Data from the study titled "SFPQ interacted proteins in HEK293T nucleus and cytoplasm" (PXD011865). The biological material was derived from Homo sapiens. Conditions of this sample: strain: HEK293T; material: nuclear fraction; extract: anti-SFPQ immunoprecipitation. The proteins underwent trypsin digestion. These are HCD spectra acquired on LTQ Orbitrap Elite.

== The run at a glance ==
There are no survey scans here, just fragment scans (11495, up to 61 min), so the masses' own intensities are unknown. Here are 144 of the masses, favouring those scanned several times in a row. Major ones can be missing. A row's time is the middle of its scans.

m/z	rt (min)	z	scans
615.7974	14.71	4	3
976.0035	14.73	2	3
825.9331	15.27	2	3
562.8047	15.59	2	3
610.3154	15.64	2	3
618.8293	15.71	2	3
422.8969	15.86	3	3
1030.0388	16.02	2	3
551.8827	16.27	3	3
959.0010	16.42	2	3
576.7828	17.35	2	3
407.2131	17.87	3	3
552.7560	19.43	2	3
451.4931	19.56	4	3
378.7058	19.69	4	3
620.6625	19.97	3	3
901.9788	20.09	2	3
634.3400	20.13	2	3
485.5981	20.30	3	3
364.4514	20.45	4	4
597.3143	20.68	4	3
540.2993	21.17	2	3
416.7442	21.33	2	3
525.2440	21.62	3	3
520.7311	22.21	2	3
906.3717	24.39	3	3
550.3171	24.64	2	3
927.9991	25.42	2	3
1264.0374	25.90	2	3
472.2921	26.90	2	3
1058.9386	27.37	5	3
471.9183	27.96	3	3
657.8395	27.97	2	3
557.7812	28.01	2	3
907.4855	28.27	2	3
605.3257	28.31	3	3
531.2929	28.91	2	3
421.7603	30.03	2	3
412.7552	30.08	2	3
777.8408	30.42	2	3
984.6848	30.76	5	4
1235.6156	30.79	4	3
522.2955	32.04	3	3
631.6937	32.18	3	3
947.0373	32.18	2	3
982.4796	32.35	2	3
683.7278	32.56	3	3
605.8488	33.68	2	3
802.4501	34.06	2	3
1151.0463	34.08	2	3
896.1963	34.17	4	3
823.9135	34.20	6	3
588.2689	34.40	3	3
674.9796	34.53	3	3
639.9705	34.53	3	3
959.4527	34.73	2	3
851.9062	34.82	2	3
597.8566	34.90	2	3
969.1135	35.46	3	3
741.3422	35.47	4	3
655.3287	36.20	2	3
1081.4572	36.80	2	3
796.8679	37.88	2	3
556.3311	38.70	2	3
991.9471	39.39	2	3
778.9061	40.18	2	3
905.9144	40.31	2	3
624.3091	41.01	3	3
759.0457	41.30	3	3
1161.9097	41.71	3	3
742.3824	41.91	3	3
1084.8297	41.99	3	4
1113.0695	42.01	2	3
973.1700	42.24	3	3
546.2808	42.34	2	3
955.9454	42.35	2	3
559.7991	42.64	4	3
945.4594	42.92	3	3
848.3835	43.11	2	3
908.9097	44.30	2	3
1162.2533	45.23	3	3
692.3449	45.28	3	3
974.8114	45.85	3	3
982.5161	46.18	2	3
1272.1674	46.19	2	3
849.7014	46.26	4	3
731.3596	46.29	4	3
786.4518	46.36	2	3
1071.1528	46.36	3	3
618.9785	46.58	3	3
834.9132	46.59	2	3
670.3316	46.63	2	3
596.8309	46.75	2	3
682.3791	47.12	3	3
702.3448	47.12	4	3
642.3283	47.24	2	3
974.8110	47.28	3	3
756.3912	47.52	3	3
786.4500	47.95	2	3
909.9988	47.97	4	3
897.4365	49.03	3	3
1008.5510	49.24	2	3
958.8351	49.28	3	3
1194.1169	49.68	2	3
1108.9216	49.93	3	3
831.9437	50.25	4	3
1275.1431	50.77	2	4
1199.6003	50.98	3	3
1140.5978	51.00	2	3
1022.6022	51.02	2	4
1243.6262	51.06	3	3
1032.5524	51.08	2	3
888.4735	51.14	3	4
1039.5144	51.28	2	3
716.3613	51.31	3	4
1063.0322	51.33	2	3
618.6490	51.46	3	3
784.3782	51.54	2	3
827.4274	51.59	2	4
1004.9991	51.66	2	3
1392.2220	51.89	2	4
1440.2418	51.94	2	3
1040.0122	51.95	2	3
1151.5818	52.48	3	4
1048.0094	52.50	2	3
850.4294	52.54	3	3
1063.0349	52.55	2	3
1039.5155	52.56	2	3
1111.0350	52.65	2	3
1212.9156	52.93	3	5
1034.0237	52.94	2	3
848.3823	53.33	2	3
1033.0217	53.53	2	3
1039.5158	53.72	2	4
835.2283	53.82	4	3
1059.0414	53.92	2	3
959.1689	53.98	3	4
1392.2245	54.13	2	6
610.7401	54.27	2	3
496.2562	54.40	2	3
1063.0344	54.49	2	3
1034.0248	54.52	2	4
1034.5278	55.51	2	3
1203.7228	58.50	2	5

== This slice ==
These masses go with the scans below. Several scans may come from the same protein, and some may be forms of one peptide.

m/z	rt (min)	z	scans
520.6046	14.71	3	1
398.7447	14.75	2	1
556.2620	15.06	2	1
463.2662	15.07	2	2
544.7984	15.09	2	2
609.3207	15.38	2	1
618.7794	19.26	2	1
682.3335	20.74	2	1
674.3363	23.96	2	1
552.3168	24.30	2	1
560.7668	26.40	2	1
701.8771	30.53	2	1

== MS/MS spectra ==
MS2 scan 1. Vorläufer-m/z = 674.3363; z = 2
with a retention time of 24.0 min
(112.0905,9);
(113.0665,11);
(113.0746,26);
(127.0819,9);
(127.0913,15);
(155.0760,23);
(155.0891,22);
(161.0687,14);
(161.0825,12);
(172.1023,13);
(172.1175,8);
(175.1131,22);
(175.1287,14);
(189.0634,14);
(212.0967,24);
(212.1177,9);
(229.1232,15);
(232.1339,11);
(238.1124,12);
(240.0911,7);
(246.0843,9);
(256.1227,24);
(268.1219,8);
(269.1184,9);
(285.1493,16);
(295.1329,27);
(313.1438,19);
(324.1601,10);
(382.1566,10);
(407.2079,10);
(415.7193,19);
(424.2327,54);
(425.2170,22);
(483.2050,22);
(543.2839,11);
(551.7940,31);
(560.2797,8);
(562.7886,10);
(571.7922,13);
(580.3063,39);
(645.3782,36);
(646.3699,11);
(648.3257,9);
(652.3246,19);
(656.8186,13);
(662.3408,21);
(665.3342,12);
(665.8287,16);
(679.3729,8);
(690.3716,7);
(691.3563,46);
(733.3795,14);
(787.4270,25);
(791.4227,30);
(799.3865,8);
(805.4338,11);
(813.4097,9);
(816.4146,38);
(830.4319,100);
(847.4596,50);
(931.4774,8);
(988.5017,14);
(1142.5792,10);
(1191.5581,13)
Candidates, best first:
  GMGPGTPAGYGR[+14.0157]GR	0.35
Protein: Splicing factor, proline- and glutamine-rich (SFPQ, P23246), if the peptide is right
Peak labels: 830.4319 = y8-NH3 | 424.2327 = y8++ | 847.4596 = y8 | 580.3063 = y12++ | 551.7940 = y11++ | 483.2050 = b6-H2O | 662.3408 = y6-NH3 | 415.7193 = y8-NH3++ | 665.8287 = precursor-NH3++ | 733.3795 = y7-NH3 | 988.5017 = y10-NH3 | 571.7922 = y12-NH3++ | 665.3342 = precursor-H2O++ | 543.2839 = y11-NH3++ | 382.1566 = b5-H2O | 1142.5792 = y12-NH3 | 679.3729 = y6 | 931.4774 = y9-NH3

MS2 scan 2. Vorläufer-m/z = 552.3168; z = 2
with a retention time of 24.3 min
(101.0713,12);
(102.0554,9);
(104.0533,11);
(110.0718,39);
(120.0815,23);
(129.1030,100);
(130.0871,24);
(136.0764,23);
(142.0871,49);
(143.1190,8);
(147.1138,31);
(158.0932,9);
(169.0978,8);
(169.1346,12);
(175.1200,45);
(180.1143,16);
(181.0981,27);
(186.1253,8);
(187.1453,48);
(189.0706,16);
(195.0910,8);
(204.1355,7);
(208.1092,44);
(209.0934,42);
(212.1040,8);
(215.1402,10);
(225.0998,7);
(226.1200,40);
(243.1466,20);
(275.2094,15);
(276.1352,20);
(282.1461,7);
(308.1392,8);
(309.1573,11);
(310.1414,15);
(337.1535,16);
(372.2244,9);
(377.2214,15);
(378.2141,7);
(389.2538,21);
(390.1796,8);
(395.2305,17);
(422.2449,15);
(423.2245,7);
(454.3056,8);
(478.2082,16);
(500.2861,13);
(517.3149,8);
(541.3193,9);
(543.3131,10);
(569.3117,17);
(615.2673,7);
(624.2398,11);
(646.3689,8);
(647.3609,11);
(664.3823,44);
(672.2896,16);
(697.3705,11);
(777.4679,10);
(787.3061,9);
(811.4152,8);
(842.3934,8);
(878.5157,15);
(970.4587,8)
Candidates, best first:
  QPTIFQNKK	0.99
Protein: Small ribosomal subunit protein uS17 (RPS11, P62280)
Peak labels: 129.1030 = y1-H2O | 187.1453 = internal TI-CO | 208.1092 = b2-H2O | 664.3823 = y5 | 209.0934 = b2-NH3 | 226.1200 = b2 | 147.1138 = y1 | 130.0871 = y1-NH3 | 120.0815 = imm F | 389.2538 = y3 | 243.1466 = internal NK | 276.1352 = internal FQ | 569.3117 = b5-H2O | 878.5157 = y7 | 275.2094 = y2 | 310.1414 = b3-NH3 | 422.2449 = b4-H2O | 500.2861 = y4-NH3 | 101.0713 = a1 | 647.3609 = y5-NH3 | 309.1573 = b3-H2O | 697.3705 = b6-H2O | 215.1402 = internal TI | 543.3131 = precursor-H2O++ | 777.4679 = y6 | 372.2244 = y3-NH3 | 517.3149 = y4 | 811.4152 = b7-H2O | 390.1796 = internal FQN | 423.2245 = b4-NH3
Another precursor seems to contribute: MGAGLGHGMDR, 2+, precursor 551.25. Ions: 175.1200 = y1 | 189.0706 = b2 | 478.2082 = y4 | 615.2673 = y5 | 672.2896 = y6 | 970.4587 = y10

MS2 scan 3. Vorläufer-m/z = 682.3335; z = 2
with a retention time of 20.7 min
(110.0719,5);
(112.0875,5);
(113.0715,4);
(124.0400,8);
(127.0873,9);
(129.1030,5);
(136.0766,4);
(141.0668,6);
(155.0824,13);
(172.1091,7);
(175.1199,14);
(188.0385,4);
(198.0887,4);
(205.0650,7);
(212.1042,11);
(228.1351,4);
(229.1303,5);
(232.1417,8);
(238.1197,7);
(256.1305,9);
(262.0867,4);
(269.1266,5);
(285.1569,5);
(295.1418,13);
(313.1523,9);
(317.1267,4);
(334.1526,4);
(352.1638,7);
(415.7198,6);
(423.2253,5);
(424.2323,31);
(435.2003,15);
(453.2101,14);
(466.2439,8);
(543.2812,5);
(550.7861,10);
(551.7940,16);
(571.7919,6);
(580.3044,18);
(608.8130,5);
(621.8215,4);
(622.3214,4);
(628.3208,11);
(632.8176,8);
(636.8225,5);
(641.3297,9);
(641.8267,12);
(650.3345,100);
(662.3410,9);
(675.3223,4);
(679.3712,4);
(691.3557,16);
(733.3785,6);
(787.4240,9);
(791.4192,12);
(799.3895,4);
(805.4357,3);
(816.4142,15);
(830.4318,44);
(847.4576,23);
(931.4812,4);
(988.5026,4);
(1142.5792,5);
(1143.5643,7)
Candidates, best first:
  GM[+15.9949]GPGTPAGYGR[+14.0157]GR	0.35
Protein: Splicing factor, proline- and glutamine-rich (SFPQ, P23246), if the peptide is right
Peak labels: 650.3345 = precursor-CH4SO++ | 830.4318 = y8-NH3 | 424.2323 = y8++ | 847.4576 = y8 | 580.3044 = y12++ | 551.7940 = y11++ | 453.2101 = b6-CH4SO | 175.1199 = y1 | 295.1418 = b4-CH4SO | 212.1042 = internal GPG | 662.3410 = y6-NH3 | 313.1523 = internal GPGT | 256.1305 = internal PGT | 466.2439 = y9-NH3++ | 232.1417 = y2 | 205.0650 = b2 | 238.1197 = internal PGT-H2O | 352.1638 = b5-CH4SO | 571.7919 = y12-NH3++ | 733.3785 = y7-NH3 | 415.7198 = y8-NH3++ | 141.0668 = b2-CH4SO | 1142.5792 = y12-NH3 | 112.0875 = imm R-NH3 | 543.2812 = y11-NH3++ | 988.5026 = y10-NH3 | 931.4812 = y9-NH3 | 198.0887 = b3-CH4SO | 136.0766 = imm Y | 262.0867 = b3 | 679.3712 = y6

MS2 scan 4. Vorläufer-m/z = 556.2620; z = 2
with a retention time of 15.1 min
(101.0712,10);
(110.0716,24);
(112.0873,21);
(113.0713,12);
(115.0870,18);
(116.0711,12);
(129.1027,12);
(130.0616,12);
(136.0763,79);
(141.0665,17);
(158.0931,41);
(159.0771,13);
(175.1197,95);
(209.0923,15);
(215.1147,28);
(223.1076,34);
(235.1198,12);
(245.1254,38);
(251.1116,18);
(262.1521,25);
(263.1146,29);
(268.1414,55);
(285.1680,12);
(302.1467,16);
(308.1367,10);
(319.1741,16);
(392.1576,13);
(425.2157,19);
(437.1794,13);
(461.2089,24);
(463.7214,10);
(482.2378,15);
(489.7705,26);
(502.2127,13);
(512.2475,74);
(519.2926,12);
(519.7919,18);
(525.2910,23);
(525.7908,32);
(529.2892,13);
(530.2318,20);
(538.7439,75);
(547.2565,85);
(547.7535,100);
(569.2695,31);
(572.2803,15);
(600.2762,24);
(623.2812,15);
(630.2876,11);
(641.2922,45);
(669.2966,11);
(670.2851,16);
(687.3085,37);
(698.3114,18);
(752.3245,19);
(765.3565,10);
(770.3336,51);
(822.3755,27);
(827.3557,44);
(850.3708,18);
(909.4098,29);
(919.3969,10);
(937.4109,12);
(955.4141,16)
Candidates, best first:
  QRE[+57.0215]ESYSR	0.55
  QREE[+57.0215]SYSR	0.15
Protein: Splicing factor, proline- and glutamine-rich (SFPQ, P23246), if the peptide is right
Peak labels (top candidate): 547.7535 = precursor-NH3++ | 175.1197 = y1 | 547.2565 = precursor-H2O++ | 136.0763 = imm Y | 512.2475 = y4 | 268.1414 = b2-NH3 | 641.2922 = y5 | 827.3557 = y6 | 158.0931 = y1-NH3 | 245.1254 = y2-NH3 | 687.3085 = b5 | 909.4098 = a7 | 822.3755 = a6 | 262.1521 = y2 | 600.2762 = b4 | 112.0873 = imm R-NH3 | 425.2157 = y3 | 850.3708 = b6 | 670.2851 = b5-NH3 | 623.2812 = y5-H2O | 572.2803 = a4 | 937.4109 = b7 | 285.1680 = b2 | 669.2966 = b5-H2O | 919.3969 = b7-H2O | 101.0712 = a1

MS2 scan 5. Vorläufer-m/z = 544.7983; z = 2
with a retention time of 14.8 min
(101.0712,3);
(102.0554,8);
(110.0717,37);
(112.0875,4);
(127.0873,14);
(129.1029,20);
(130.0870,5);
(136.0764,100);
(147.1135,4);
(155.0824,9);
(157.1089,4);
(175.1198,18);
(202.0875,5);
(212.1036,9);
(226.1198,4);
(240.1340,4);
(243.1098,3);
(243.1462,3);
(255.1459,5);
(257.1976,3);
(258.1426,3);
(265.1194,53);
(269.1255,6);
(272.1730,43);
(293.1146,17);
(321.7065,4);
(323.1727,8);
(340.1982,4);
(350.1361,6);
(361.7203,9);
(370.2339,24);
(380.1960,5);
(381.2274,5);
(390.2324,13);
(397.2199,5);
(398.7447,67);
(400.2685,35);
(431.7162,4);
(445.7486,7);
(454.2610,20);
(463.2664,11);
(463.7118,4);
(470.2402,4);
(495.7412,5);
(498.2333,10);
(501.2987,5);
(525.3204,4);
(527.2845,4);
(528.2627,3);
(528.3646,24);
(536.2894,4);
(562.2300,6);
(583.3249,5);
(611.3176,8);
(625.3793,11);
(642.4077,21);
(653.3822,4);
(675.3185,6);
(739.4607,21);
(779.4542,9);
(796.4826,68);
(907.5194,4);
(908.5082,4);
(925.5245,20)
Candidates, best first:
  YEGPNKKPR	0.99
Protein: Splicing factor, proline- and glutamine-rich (SFPQ, P23246)
Peak labels: 136.0764 = imm Y | 796.4826 = y7 | 398.7447 = y7++ | 265.1194 = a2 | 272.1730 = y2 | 400.2685 = y3 | 528.3646 = y4 | 370.2339 = y6++ | 642.4077 = y5 | 739.4607 = y6 | 454.2610 = y8-H2O++ | 925.5245 = y8 | 175.1198 = y1 | 293.1146 = b2 | 127.0873 = internal GP-CO | 390.2324 = y7-NH3++ | 463.2664 = y8++ | 625.3793 = y5-NH3 | 155.0824 = internal GP | 779.4542 = y7-NH3 | 361.7203 = y6-NH3++ | 212.1036 = internal PN | 102.0554 = imm E | 269.1255 = internal GPN | 350.1361 = b3 | 255.1459 = y2-NH3 | 397.2199 = internal GPNK | 112.0875 = imm R-NH3 | 321.7065 = y5++ | 157.1089 = y1-H2O | 907.5194 = y8-H2O | 536.2894 = precursor-NH3++ | 340.1982 = internal PNK | 243.1462 = internal NK | 257.1976 = internal KK

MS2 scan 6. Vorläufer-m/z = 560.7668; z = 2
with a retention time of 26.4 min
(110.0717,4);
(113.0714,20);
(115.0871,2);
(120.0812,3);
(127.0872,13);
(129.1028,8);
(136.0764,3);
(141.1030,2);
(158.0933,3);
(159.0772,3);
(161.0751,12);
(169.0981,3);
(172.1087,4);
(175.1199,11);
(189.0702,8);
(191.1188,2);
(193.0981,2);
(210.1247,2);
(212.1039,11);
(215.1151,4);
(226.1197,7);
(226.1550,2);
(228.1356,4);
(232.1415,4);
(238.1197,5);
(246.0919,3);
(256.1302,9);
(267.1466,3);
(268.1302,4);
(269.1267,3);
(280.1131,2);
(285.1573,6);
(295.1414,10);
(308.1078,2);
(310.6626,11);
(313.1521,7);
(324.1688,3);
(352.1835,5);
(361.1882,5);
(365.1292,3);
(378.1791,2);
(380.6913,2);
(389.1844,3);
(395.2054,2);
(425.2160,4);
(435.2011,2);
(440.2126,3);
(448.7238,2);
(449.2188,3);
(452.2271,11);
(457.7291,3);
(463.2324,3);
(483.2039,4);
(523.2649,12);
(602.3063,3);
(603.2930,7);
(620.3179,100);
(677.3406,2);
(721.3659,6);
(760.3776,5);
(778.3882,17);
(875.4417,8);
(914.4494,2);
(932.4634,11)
Candidates, best first:
  GMGPGTPAGYGR	0.99
Protein: Splicing factor, proline- and glutamine-rich (SFPQ, P23246)
Peak labels: 620.3179 = y6 | 778.3882 = y8 | 523.2649 = y5 | 161.0751 = a2 | 932.4634 = y10 | 212.1039 = internal GPG | 175.1199 = y1 | 452.2271 = y4 | 310.6626 = y6++ | 256.1302 = internal PGT | 875.4417 = y9 | 189.0702 = b2 | 603.2930 = y6-NH3 | 226.1197 = internal PAG | 313.1521 = internal GPGT | 721.3659 = y7 | 361.1882 = y7++ | 352.1835 = y7-H2O++ | 760.3776 = y8-H2O | 238.1197 = internal PGT-H2O | 232.1415 = y2 | 483.2039 = b6-H2O | 215.1151 = y2-NH3 | 136.0764 = imm Y | 169.0981 = internal PA | 246.0919 = b3 | 158.0933 = y1-NH3 | 457.7291 = y10-H2O++ | 389.1844 = internal PAGY | 159.0772 = internal GT | 435.2011 = y4-NH3 | 380.6913 = y8-H2O++ | 141.1030 = internal PA-CO | 395.2054 = y3 | 914.4494 = y10-H2O | 378.1791 = y3-NH3

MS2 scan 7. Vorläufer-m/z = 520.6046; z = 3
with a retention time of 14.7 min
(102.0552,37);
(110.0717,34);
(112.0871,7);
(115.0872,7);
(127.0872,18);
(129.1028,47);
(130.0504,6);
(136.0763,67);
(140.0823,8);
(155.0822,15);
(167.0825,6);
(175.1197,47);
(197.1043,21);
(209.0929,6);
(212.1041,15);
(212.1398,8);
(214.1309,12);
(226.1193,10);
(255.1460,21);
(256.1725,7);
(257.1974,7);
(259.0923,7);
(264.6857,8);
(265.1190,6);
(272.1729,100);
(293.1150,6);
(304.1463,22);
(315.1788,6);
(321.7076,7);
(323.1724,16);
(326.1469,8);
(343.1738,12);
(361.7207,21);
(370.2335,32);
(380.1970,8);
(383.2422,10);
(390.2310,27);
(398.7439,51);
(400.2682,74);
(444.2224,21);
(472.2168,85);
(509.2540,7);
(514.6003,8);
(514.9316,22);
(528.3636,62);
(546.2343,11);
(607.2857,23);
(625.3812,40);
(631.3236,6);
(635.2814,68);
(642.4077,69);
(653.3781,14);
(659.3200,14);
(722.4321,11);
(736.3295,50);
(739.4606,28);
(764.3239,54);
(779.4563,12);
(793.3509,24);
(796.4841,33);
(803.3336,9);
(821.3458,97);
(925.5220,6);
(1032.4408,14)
Relative to scan 5, the neutral mass is about 471.21 Da heavier. Recurring here: that scan's y4, y5, y5++, y6, y6++, y7, y7++ and y8. Shifted by that mass: scan 5's b2 to 764.3239 (b6 here), b3 to 821.3458 (b7 here).
Candidates, best first:
  GREEYEGPNKKPR	0.99
Protein: Splicing factor, proline- and glutamine-rich (SFPQ, P23246)
Peak labels: 272.1729 = y2 | 821.3458 = b7 | 472.2168 = b4 | 400.2682 = y3 | 642.4077 = y5 | 635.2814 = b5 | 136.0763 = imm Y | 528.3636 = y4 | 764.3239 = b6 | 398.7439 = y7++ | 736.3295 = a6 | 175.1197 = y1 | 625.3812 = y5-NH3 | 102.0552 = imm E | 796.4841 = y7 | 370.2335 = y6++ | 739.4606 = y6 | 390.2310 = y7-NH3++ | 793.3509 = a7 | 607.2857 = a5 | 514.9316 = precursor-NH3+++ | 197.1043 = b2-NH3 | 255.1460 = y2-NH3 | 444.2224 = a4 | 361.7207 = y6-NH3++ | 127.0872 = internal GP-CO | 155.0822 = internal GP | 212.1041 = internal PN | 1032.4408 = b9 | 214.1309 = b2 | 343.1738 = b3 | 779.4563 = y7-NH3 | 722.4321 = y6-NH3 | 383.2422 = y3-NH3 | 803.3336 = b7-H2O | 326.1469 = b3-NH3 | 514.6003 = precursor-H2O+++ | 264.6857 = y4++ | 112.0871 = imm R-NH3 | 256.1725 = y4-NH3++ | 259.0923 = internal EE | 321.7076 = y5++ | 257.1974 = internal KK | 315.1788 = a3 | 925.5220 = y8 | 293.1150 = internal EY | 265.1190 = internal EY-CO

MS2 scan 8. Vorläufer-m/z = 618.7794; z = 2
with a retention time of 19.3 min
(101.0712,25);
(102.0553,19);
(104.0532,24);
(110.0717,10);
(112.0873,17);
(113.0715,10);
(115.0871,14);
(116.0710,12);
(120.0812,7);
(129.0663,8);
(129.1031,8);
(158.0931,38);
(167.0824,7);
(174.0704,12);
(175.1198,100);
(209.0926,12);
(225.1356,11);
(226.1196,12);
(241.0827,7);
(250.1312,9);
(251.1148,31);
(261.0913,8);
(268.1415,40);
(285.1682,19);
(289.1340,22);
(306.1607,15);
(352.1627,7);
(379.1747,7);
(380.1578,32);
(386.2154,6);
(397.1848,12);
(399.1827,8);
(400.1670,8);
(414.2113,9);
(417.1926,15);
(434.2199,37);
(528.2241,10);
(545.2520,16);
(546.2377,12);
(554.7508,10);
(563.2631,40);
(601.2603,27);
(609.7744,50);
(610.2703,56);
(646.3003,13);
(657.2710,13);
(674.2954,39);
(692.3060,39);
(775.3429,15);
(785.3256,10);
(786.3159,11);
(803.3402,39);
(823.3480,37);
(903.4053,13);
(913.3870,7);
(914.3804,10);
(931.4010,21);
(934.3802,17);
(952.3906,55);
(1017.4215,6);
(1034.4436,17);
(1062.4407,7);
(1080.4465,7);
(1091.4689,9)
Candidates, best first:
  QREMEEQMR	0.99
Protein: Splicing factor, proline- and glutamine-rich (SFPQ, P23246)
Peak labels: 175.1198 = y1 | 610.2703 = precursor-NH3++ | 952.3906 = y7 | 609.7744 = precursor-H2O++ | 268.1415 = b2-NH3 | 563.2631 = y4 | 692.3060 = y5 | 674.2954 = b5 | 803.3402 = b6 | 158.0931 = y1-NH3 | 434.2199 = y3 | 823.3480 = y6 | 101.0712 = a1 | 104.0532 = imm M | 289.1340 = y2-NH3 | 931.4010 = b7 | 102.0553 = imm E | 285.1682 = b2 | 934.3802 = y7-H2O | 1034.4436 = a8 | 112.0873 = imm R-NH3 | 545.2520 = b4 | 306.1607 = y2 | 417.1926 = y3-NH3 | 775.3429 = a6 | 903.4053 = a7 | 657.2710 = b5-NH3 | 646.3003 = a5 | 546.2377 = y4-NH3 | 397.1848 = b3-NH3 | 786.3159 = b6-NH3 | 554.7508 = y8++ | 528.2241 = b4-NH3 | 785.3256 = b6-H2O | 1091.4689 = y8-NH3 | 414.2113 = b3 | 261.0913 = internal EM | 1062.4407 = b8 | 913.3870 = b7-H2O | 386.2154 = a3

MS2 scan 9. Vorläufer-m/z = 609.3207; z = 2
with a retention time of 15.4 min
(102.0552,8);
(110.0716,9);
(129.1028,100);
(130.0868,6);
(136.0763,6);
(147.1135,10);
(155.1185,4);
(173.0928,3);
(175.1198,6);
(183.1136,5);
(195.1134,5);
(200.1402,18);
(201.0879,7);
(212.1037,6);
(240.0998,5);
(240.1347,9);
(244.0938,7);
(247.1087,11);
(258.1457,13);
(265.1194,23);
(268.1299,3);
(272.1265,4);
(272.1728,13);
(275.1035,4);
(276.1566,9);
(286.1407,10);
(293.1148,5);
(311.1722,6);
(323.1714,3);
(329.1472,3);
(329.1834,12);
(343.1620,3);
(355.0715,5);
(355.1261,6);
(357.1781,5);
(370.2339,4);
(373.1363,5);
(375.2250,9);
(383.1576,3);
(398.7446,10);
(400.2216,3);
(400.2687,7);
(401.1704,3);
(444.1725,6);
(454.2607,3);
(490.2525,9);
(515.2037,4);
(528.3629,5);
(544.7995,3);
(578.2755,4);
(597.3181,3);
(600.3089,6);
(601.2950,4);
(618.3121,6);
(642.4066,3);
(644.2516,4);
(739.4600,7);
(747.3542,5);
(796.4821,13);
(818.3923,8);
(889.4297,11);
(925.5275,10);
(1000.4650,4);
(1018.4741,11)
Against scan 5, the neutral mass is about 129.04 Da heavier. Shared peaks include scan 5's y3, y4, y5, y6, y6++, y7, y7++ and y8.
Candidates, best first:
  EYEGPNKKPR	0.99
Protein: Splicing factor, proline- and glutamine-rich (SFPQ, P23246)
Peak labels: 265.1194 = a2 | 796.4821 = y7 | 272.1728 = y2 | 398.7446 = y7++ | 925.5275 = y8 | 102.0552 = a1 | 739.4600 = y6 | 400.2687 = y3 | 175.1198 = y1 | 136.0763 = imm Y | 600.3089 = precursor-H2O++ | 293.1148 = b2 | 528.3629 = y4 | 370.2339 = y6++ | 275.1035 = b2-H2O | 454.2607 = y8-H2O++ | 642.4066 = y5 | 544.7995 = y9++

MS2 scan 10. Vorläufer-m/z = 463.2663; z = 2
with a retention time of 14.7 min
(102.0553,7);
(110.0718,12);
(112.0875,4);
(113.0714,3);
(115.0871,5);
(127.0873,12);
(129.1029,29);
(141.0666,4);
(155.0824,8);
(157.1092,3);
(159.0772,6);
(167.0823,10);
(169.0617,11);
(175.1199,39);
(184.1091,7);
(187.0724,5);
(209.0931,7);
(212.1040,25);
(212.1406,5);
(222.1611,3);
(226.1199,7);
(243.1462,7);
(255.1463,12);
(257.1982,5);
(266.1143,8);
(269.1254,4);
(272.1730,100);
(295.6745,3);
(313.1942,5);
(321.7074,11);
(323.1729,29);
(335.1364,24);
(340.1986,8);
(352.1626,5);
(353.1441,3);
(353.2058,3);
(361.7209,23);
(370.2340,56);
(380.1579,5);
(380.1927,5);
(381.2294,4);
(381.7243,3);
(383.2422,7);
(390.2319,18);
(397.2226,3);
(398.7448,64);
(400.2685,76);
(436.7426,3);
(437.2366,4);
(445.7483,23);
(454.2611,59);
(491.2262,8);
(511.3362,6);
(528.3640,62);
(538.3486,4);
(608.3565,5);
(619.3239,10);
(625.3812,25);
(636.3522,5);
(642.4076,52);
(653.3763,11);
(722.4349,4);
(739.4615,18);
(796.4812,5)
Against scan 5, the neutral mass is about 163.06 Da lighter. The peaks in common include that scan's y3, y4, y5, y5++, y6, y6++, y7 and y7++. Shifted by that mass: scan 5's b3 to 187.0724 (b2 here).
Candidates, best first:
  EGPNKKPR	0.99
Protein: Splicing factor, proline- and glutamine-rich (SFPQ, P23246)
Peak labels: 272.1730 = y2 | 400.2685 = y3 | 398.7448 = y7++ | 528.3640 = y4 | 454.2611 = precursor-H2O++ | 370.2340 = y6++ | 642.4076 = y5 | 175.1199 = y1 | 625.3812 = y5-NH3 | 212.1040 = internal PN | 361.7209 = y6-NH3++ | 390.2319 = y7-NH3++ | 739.4615 = y6 | 255.1463 = y2-NH3 | 127.0873 = internal GP-CO | 321.7074 = y5++ | 169.0617 = b2-H2O | 266.1143 = b3-H2O | 340.1986 = internal PNK | 155.0824 = internal GP | 102.0553 = a1 | 184.1091 = internal PN-CO | 383.2422 = y3-NH3 | 243.1462 = internal NK | 159.0772 = a2 | 511.3362 = y4-NH3 | 636.3522 = b6-H2O | 257.1982 = internal KK | 187.0724 = b2 | 313.1942 = y5-NH3++ | 796.4812 = y7 | 380.1579 = b4-H2O | 269.1254 = internal GPN | 112.0875 = imm R-NH3 | 722.4349 = y6-NH3 | 397.2226 = internal GPNK | 157.1092 = y1-H2O

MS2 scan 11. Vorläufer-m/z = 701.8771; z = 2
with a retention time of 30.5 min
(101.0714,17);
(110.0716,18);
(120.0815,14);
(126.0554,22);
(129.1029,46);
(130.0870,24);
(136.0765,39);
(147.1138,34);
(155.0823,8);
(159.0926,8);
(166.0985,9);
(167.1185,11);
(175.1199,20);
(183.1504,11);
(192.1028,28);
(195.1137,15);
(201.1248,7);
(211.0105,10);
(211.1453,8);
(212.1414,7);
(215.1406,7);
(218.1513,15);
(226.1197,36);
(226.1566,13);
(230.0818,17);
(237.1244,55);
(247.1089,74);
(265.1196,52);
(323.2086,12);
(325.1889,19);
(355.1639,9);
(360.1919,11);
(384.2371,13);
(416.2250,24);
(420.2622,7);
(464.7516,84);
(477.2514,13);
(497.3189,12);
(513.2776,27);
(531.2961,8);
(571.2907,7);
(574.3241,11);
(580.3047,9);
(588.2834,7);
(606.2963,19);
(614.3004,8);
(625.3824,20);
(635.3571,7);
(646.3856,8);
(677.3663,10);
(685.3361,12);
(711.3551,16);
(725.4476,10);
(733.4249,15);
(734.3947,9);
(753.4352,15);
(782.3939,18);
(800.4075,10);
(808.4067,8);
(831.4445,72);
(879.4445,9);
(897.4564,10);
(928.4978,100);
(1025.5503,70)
Candidates, best first:
  YTIPPPKEQMAK	0.99
Peak labels: 928.4978 = y8 | 464.7516 = y8++ | 247.1089 = b2-H2O | 831.4445 = y7 | 1025.5503 = y9 | 237.1244 = a2 | 265.1196 = b2 | 129.1029 = y1-H2O | 136.0765 = imm Y | 147.1138 = y1 | 513.2776 = y9++ | 130.0870 = y1-NH3 | 416.2250 = y7++ | 606.2963 = y5 | 101.0714 = imm Q | 711.3551 = internal PPKEQM | 218.1513 = y2 | 195.1137 = internal PP | 477.2514 = y4 | 226.1566 = internal PK | 685.3361 = internal PKEQMA | 323.2086 = internal PPK | 167.1185 = internal PP-CO | 360.1919 = b3-H2O | 183.1504 = internal IP-CO | 677.3663 = internal PPPKEQ | 734.3947 = y6 | 614.3004 = internal PKEQM | 211.1453 = internal IP | 588.2834 = y5-H2O | 215.1406 = internal TI | 201.1248 = y2-NH3 | 420.2622 = internal PPPK

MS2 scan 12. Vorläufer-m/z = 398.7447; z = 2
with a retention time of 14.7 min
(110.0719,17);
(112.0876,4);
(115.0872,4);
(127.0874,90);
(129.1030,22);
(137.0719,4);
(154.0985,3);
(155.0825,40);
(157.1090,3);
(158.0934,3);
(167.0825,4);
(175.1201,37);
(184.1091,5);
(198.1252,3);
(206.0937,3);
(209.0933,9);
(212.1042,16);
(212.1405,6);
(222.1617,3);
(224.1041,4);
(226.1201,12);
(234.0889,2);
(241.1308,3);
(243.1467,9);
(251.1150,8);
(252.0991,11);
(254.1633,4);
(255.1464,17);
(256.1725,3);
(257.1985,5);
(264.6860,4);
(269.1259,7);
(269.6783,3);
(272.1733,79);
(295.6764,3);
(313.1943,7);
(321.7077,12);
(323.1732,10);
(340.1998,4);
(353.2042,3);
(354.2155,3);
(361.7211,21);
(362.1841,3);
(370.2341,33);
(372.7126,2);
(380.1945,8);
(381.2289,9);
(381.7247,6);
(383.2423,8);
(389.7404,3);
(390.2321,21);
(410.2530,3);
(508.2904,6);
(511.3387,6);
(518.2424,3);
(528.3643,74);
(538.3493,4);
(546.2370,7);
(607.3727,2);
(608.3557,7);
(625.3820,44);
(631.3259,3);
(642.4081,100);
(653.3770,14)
Compared with scan 10, this peptide measures about 129.04 Da lighter. Shared peaks include scan 10's y1, y2, y4, y5, y5++ and y6++.
Candidates, best first:
  GPNKKPR	0.95
Protein: Splicing factor, proline- and glutamine-rich (SFPQ, P23246)
Peak labels: 642.4081 = y5 | 127.0874 = a2 | 272.1733 = y2 | 528.3643 = y4 | 625.3820 = y5-NH3 | 155.0825 = b2 | 175.1201 = y1 | 370.2341 = y6++ | 390.2321 = precursor-NH3++ | 361.7211 = y6-NH3++ | 255.1464 = y2-NH3 | 212.1042 = internal PN | 321.7077 = y5++ | 252.0991 = b3-NH3 | 243.1467 = internal NK | 251.1150 = b3-H2O | 383.2423 = y3-NH3 | 380.1945 = b4-NH3 | 269.1259 = b3 | 313.1943 = y5-NH3++ | 511.3387 = y4-NH3 | 508.2904 = b5-NH3 | 184.1091 = internal PN-CO | 257.1985 = internal KK | 112.0876 = imm R-NH3 | 340.1998 = internal PNK | 264.6860 = y4++ | 137.0719 = b2-H2O | 254.1633 = y2-H2O | 389.7404 = precursor-H2O++ | 256.1725 = y4-NH3++ | 241.1308 = a3 | 157.1090 = y1-H2O | 158.0934 = y1-NH3

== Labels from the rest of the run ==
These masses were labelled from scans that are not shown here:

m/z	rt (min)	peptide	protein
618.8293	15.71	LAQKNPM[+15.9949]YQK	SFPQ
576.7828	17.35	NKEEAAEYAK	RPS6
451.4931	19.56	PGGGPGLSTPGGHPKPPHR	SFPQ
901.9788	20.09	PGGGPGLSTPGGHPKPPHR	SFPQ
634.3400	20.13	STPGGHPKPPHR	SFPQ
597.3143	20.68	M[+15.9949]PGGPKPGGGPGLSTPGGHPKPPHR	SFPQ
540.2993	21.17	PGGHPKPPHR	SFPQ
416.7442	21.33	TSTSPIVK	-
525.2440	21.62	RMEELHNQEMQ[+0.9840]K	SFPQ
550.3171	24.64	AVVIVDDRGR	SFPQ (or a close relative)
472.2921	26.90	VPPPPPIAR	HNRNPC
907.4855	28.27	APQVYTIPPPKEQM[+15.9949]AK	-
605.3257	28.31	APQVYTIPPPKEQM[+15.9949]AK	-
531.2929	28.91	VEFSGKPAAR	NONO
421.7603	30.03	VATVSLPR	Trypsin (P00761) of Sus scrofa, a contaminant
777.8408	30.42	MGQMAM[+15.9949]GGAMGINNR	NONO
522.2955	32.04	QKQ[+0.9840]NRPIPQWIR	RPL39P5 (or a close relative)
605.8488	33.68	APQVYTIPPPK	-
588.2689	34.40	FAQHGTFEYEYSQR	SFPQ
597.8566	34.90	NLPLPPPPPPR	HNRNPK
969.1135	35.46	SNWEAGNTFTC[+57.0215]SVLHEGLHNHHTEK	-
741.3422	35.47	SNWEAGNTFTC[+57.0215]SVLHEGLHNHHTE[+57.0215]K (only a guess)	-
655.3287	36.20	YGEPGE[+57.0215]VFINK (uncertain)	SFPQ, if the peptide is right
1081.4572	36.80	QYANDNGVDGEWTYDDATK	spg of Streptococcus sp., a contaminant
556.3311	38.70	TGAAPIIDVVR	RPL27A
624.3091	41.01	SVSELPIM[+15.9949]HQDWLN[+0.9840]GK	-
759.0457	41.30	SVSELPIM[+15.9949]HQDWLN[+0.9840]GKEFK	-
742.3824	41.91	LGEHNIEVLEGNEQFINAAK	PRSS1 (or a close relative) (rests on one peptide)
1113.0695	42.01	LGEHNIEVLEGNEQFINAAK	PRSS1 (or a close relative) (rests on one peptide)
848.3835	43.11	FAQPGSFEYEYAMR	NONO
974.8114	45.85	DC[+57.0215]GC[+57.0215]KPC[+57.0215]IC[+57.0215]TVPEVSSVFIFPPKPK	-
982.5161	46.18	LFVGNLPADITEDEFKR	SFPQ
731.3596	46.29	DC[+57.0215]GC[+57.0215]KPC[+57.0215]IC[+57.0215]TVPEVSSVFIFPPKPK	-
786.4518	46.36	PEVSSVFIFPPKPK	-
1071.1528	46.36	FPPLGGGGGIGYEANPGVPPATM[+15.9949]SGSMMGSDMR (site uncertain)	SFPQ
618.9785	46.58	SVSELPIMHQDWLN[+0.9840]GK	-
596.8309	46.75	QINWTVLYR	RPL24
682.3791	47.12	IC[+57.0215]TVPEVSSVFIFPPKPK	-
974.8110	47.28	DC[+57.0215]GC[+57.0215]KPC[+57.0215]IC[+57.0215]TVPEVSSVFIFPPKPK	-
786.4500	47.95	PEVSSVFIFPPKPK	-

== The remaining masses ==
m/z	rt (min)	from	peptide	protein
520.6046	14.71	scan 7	GREEYEGPNKKPR	SFPQ
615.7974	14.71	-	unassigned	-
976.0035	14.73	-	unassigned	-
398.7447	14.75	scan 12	GPNKKPR	SFPQ
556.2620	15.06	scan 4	QRE[+57.0215]ESYSR (uncertain)	SFPQ, if the peptide is right
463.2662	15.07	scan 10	EGPNKKPR	SFPQ
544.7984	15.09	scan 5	YEGPNKKPR	SFPQ
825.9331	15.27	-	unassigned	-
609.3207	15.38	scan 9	EYEGPNKKPR	SFPQ
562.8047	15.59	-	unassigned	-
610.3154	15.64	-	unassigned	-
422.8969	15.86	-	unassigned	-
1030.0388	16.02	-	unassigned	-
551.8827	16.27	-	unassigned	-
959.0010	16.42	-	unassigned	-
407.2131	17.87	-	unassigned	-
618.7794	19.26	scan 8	QREMEEQMR	SFPQ
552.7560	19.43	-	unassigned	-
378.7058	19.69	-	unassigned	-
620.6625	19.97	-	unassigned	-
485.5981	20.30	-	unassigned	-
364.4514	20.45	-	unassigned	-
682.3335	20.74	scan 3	GM[+15.9949]GPGTPAGYGR[+14.0157]GR (only a guess)	SFPQ, if the peptide is right
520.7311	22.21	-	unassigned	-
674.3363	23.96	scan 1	GMGPGTPAGYGR[+14.0157]GR (only a guess)	SFPQ, if the peptide is right
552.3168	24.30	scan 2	QPTIFQNKK	RPS11
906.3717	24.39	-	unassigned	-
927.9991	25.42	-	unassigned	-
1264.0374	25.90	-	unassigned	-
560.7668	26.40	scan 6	GMGPGTPAGYGR	SFPQ
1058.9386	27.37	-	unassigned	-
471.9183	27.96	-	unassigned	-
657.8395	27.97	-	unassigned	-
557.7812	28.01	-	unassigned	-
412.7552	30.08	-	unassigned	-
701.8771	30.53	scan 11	YTIPPPKEQMAK	-
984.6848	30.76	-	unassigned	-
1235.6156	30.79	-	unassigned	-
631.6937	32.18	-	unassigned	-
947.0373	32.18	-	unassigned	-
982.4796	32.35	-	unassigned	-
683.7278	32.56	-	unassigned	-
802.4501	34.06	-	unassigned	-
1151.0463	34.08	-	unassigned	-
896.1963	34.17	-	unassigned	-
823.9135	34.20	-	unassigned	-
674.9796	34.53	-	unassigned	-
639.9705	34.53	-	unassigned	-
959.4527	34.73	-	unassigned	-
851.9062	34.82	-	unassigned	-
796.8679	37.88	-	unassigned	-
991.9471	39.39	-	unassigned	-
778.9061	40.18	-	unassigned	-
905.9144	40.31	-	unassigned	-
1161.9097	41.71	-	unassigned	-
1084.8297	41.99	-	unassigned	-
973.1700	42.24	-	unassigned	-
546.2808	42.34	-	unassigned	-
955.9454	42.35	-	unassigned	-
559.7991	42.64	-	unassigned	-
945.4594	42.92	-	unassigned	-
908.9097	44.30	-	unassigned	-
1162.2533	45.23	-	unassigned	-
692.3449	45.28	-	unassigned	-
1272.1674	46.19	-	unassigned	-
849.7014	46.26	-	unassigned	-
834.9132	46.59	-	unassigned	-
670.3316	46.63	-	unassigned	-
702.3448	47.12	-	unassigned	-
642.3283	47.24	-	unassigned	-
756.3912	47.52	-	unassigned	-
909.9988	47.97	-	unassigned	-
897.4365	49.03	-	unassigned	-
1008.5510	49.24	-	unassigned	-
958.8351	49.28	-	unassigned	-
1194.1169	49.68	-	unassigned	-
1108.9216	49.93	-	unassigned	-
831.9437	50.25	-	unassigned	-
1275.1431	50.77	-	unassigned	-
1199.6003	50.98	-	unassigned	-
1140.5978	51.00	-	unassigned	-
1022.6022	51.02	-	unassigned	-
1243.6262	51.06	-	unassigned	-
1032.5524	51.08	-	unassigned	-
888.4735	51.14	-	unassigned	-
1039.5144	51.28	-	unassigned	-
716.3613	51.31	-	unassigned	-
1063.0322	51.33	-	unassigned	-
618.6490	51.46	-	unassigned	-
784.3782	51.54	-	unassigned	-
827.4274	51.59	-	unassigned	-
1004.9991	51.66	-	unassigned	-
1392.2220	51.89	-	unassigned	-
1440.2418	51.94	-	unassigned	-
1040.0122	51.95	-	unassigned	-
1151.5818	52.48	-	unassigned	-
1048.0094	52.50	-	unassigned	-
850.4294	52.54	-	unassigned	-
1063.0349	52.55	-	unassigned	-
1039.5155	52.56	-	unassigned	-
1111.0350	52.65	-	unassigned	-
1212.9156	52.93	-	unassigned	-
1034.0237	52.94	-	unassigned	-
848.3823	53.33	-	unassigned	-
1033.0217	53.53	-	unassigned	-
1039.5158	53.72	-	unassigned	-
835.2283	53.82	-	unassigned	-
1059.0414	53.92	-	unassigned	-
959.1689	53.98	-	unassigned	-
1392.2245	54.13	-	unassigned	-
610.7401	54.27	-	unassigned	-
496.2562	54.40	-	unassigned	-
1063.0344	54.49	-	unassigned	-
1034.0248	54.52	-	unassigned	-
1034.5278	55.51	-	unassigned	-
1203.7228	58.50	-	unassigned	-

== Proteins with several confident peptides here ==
- Scans 5, 6, 7, 8, 9, 10 and 12: 7 peptides of Splicing factor, proline- and glutamine-rich (SFPQ, P23246). These scans cover residues 582-590 and 682-706 of its 707 residues. Scans 1, 3 and 4 may belong here too.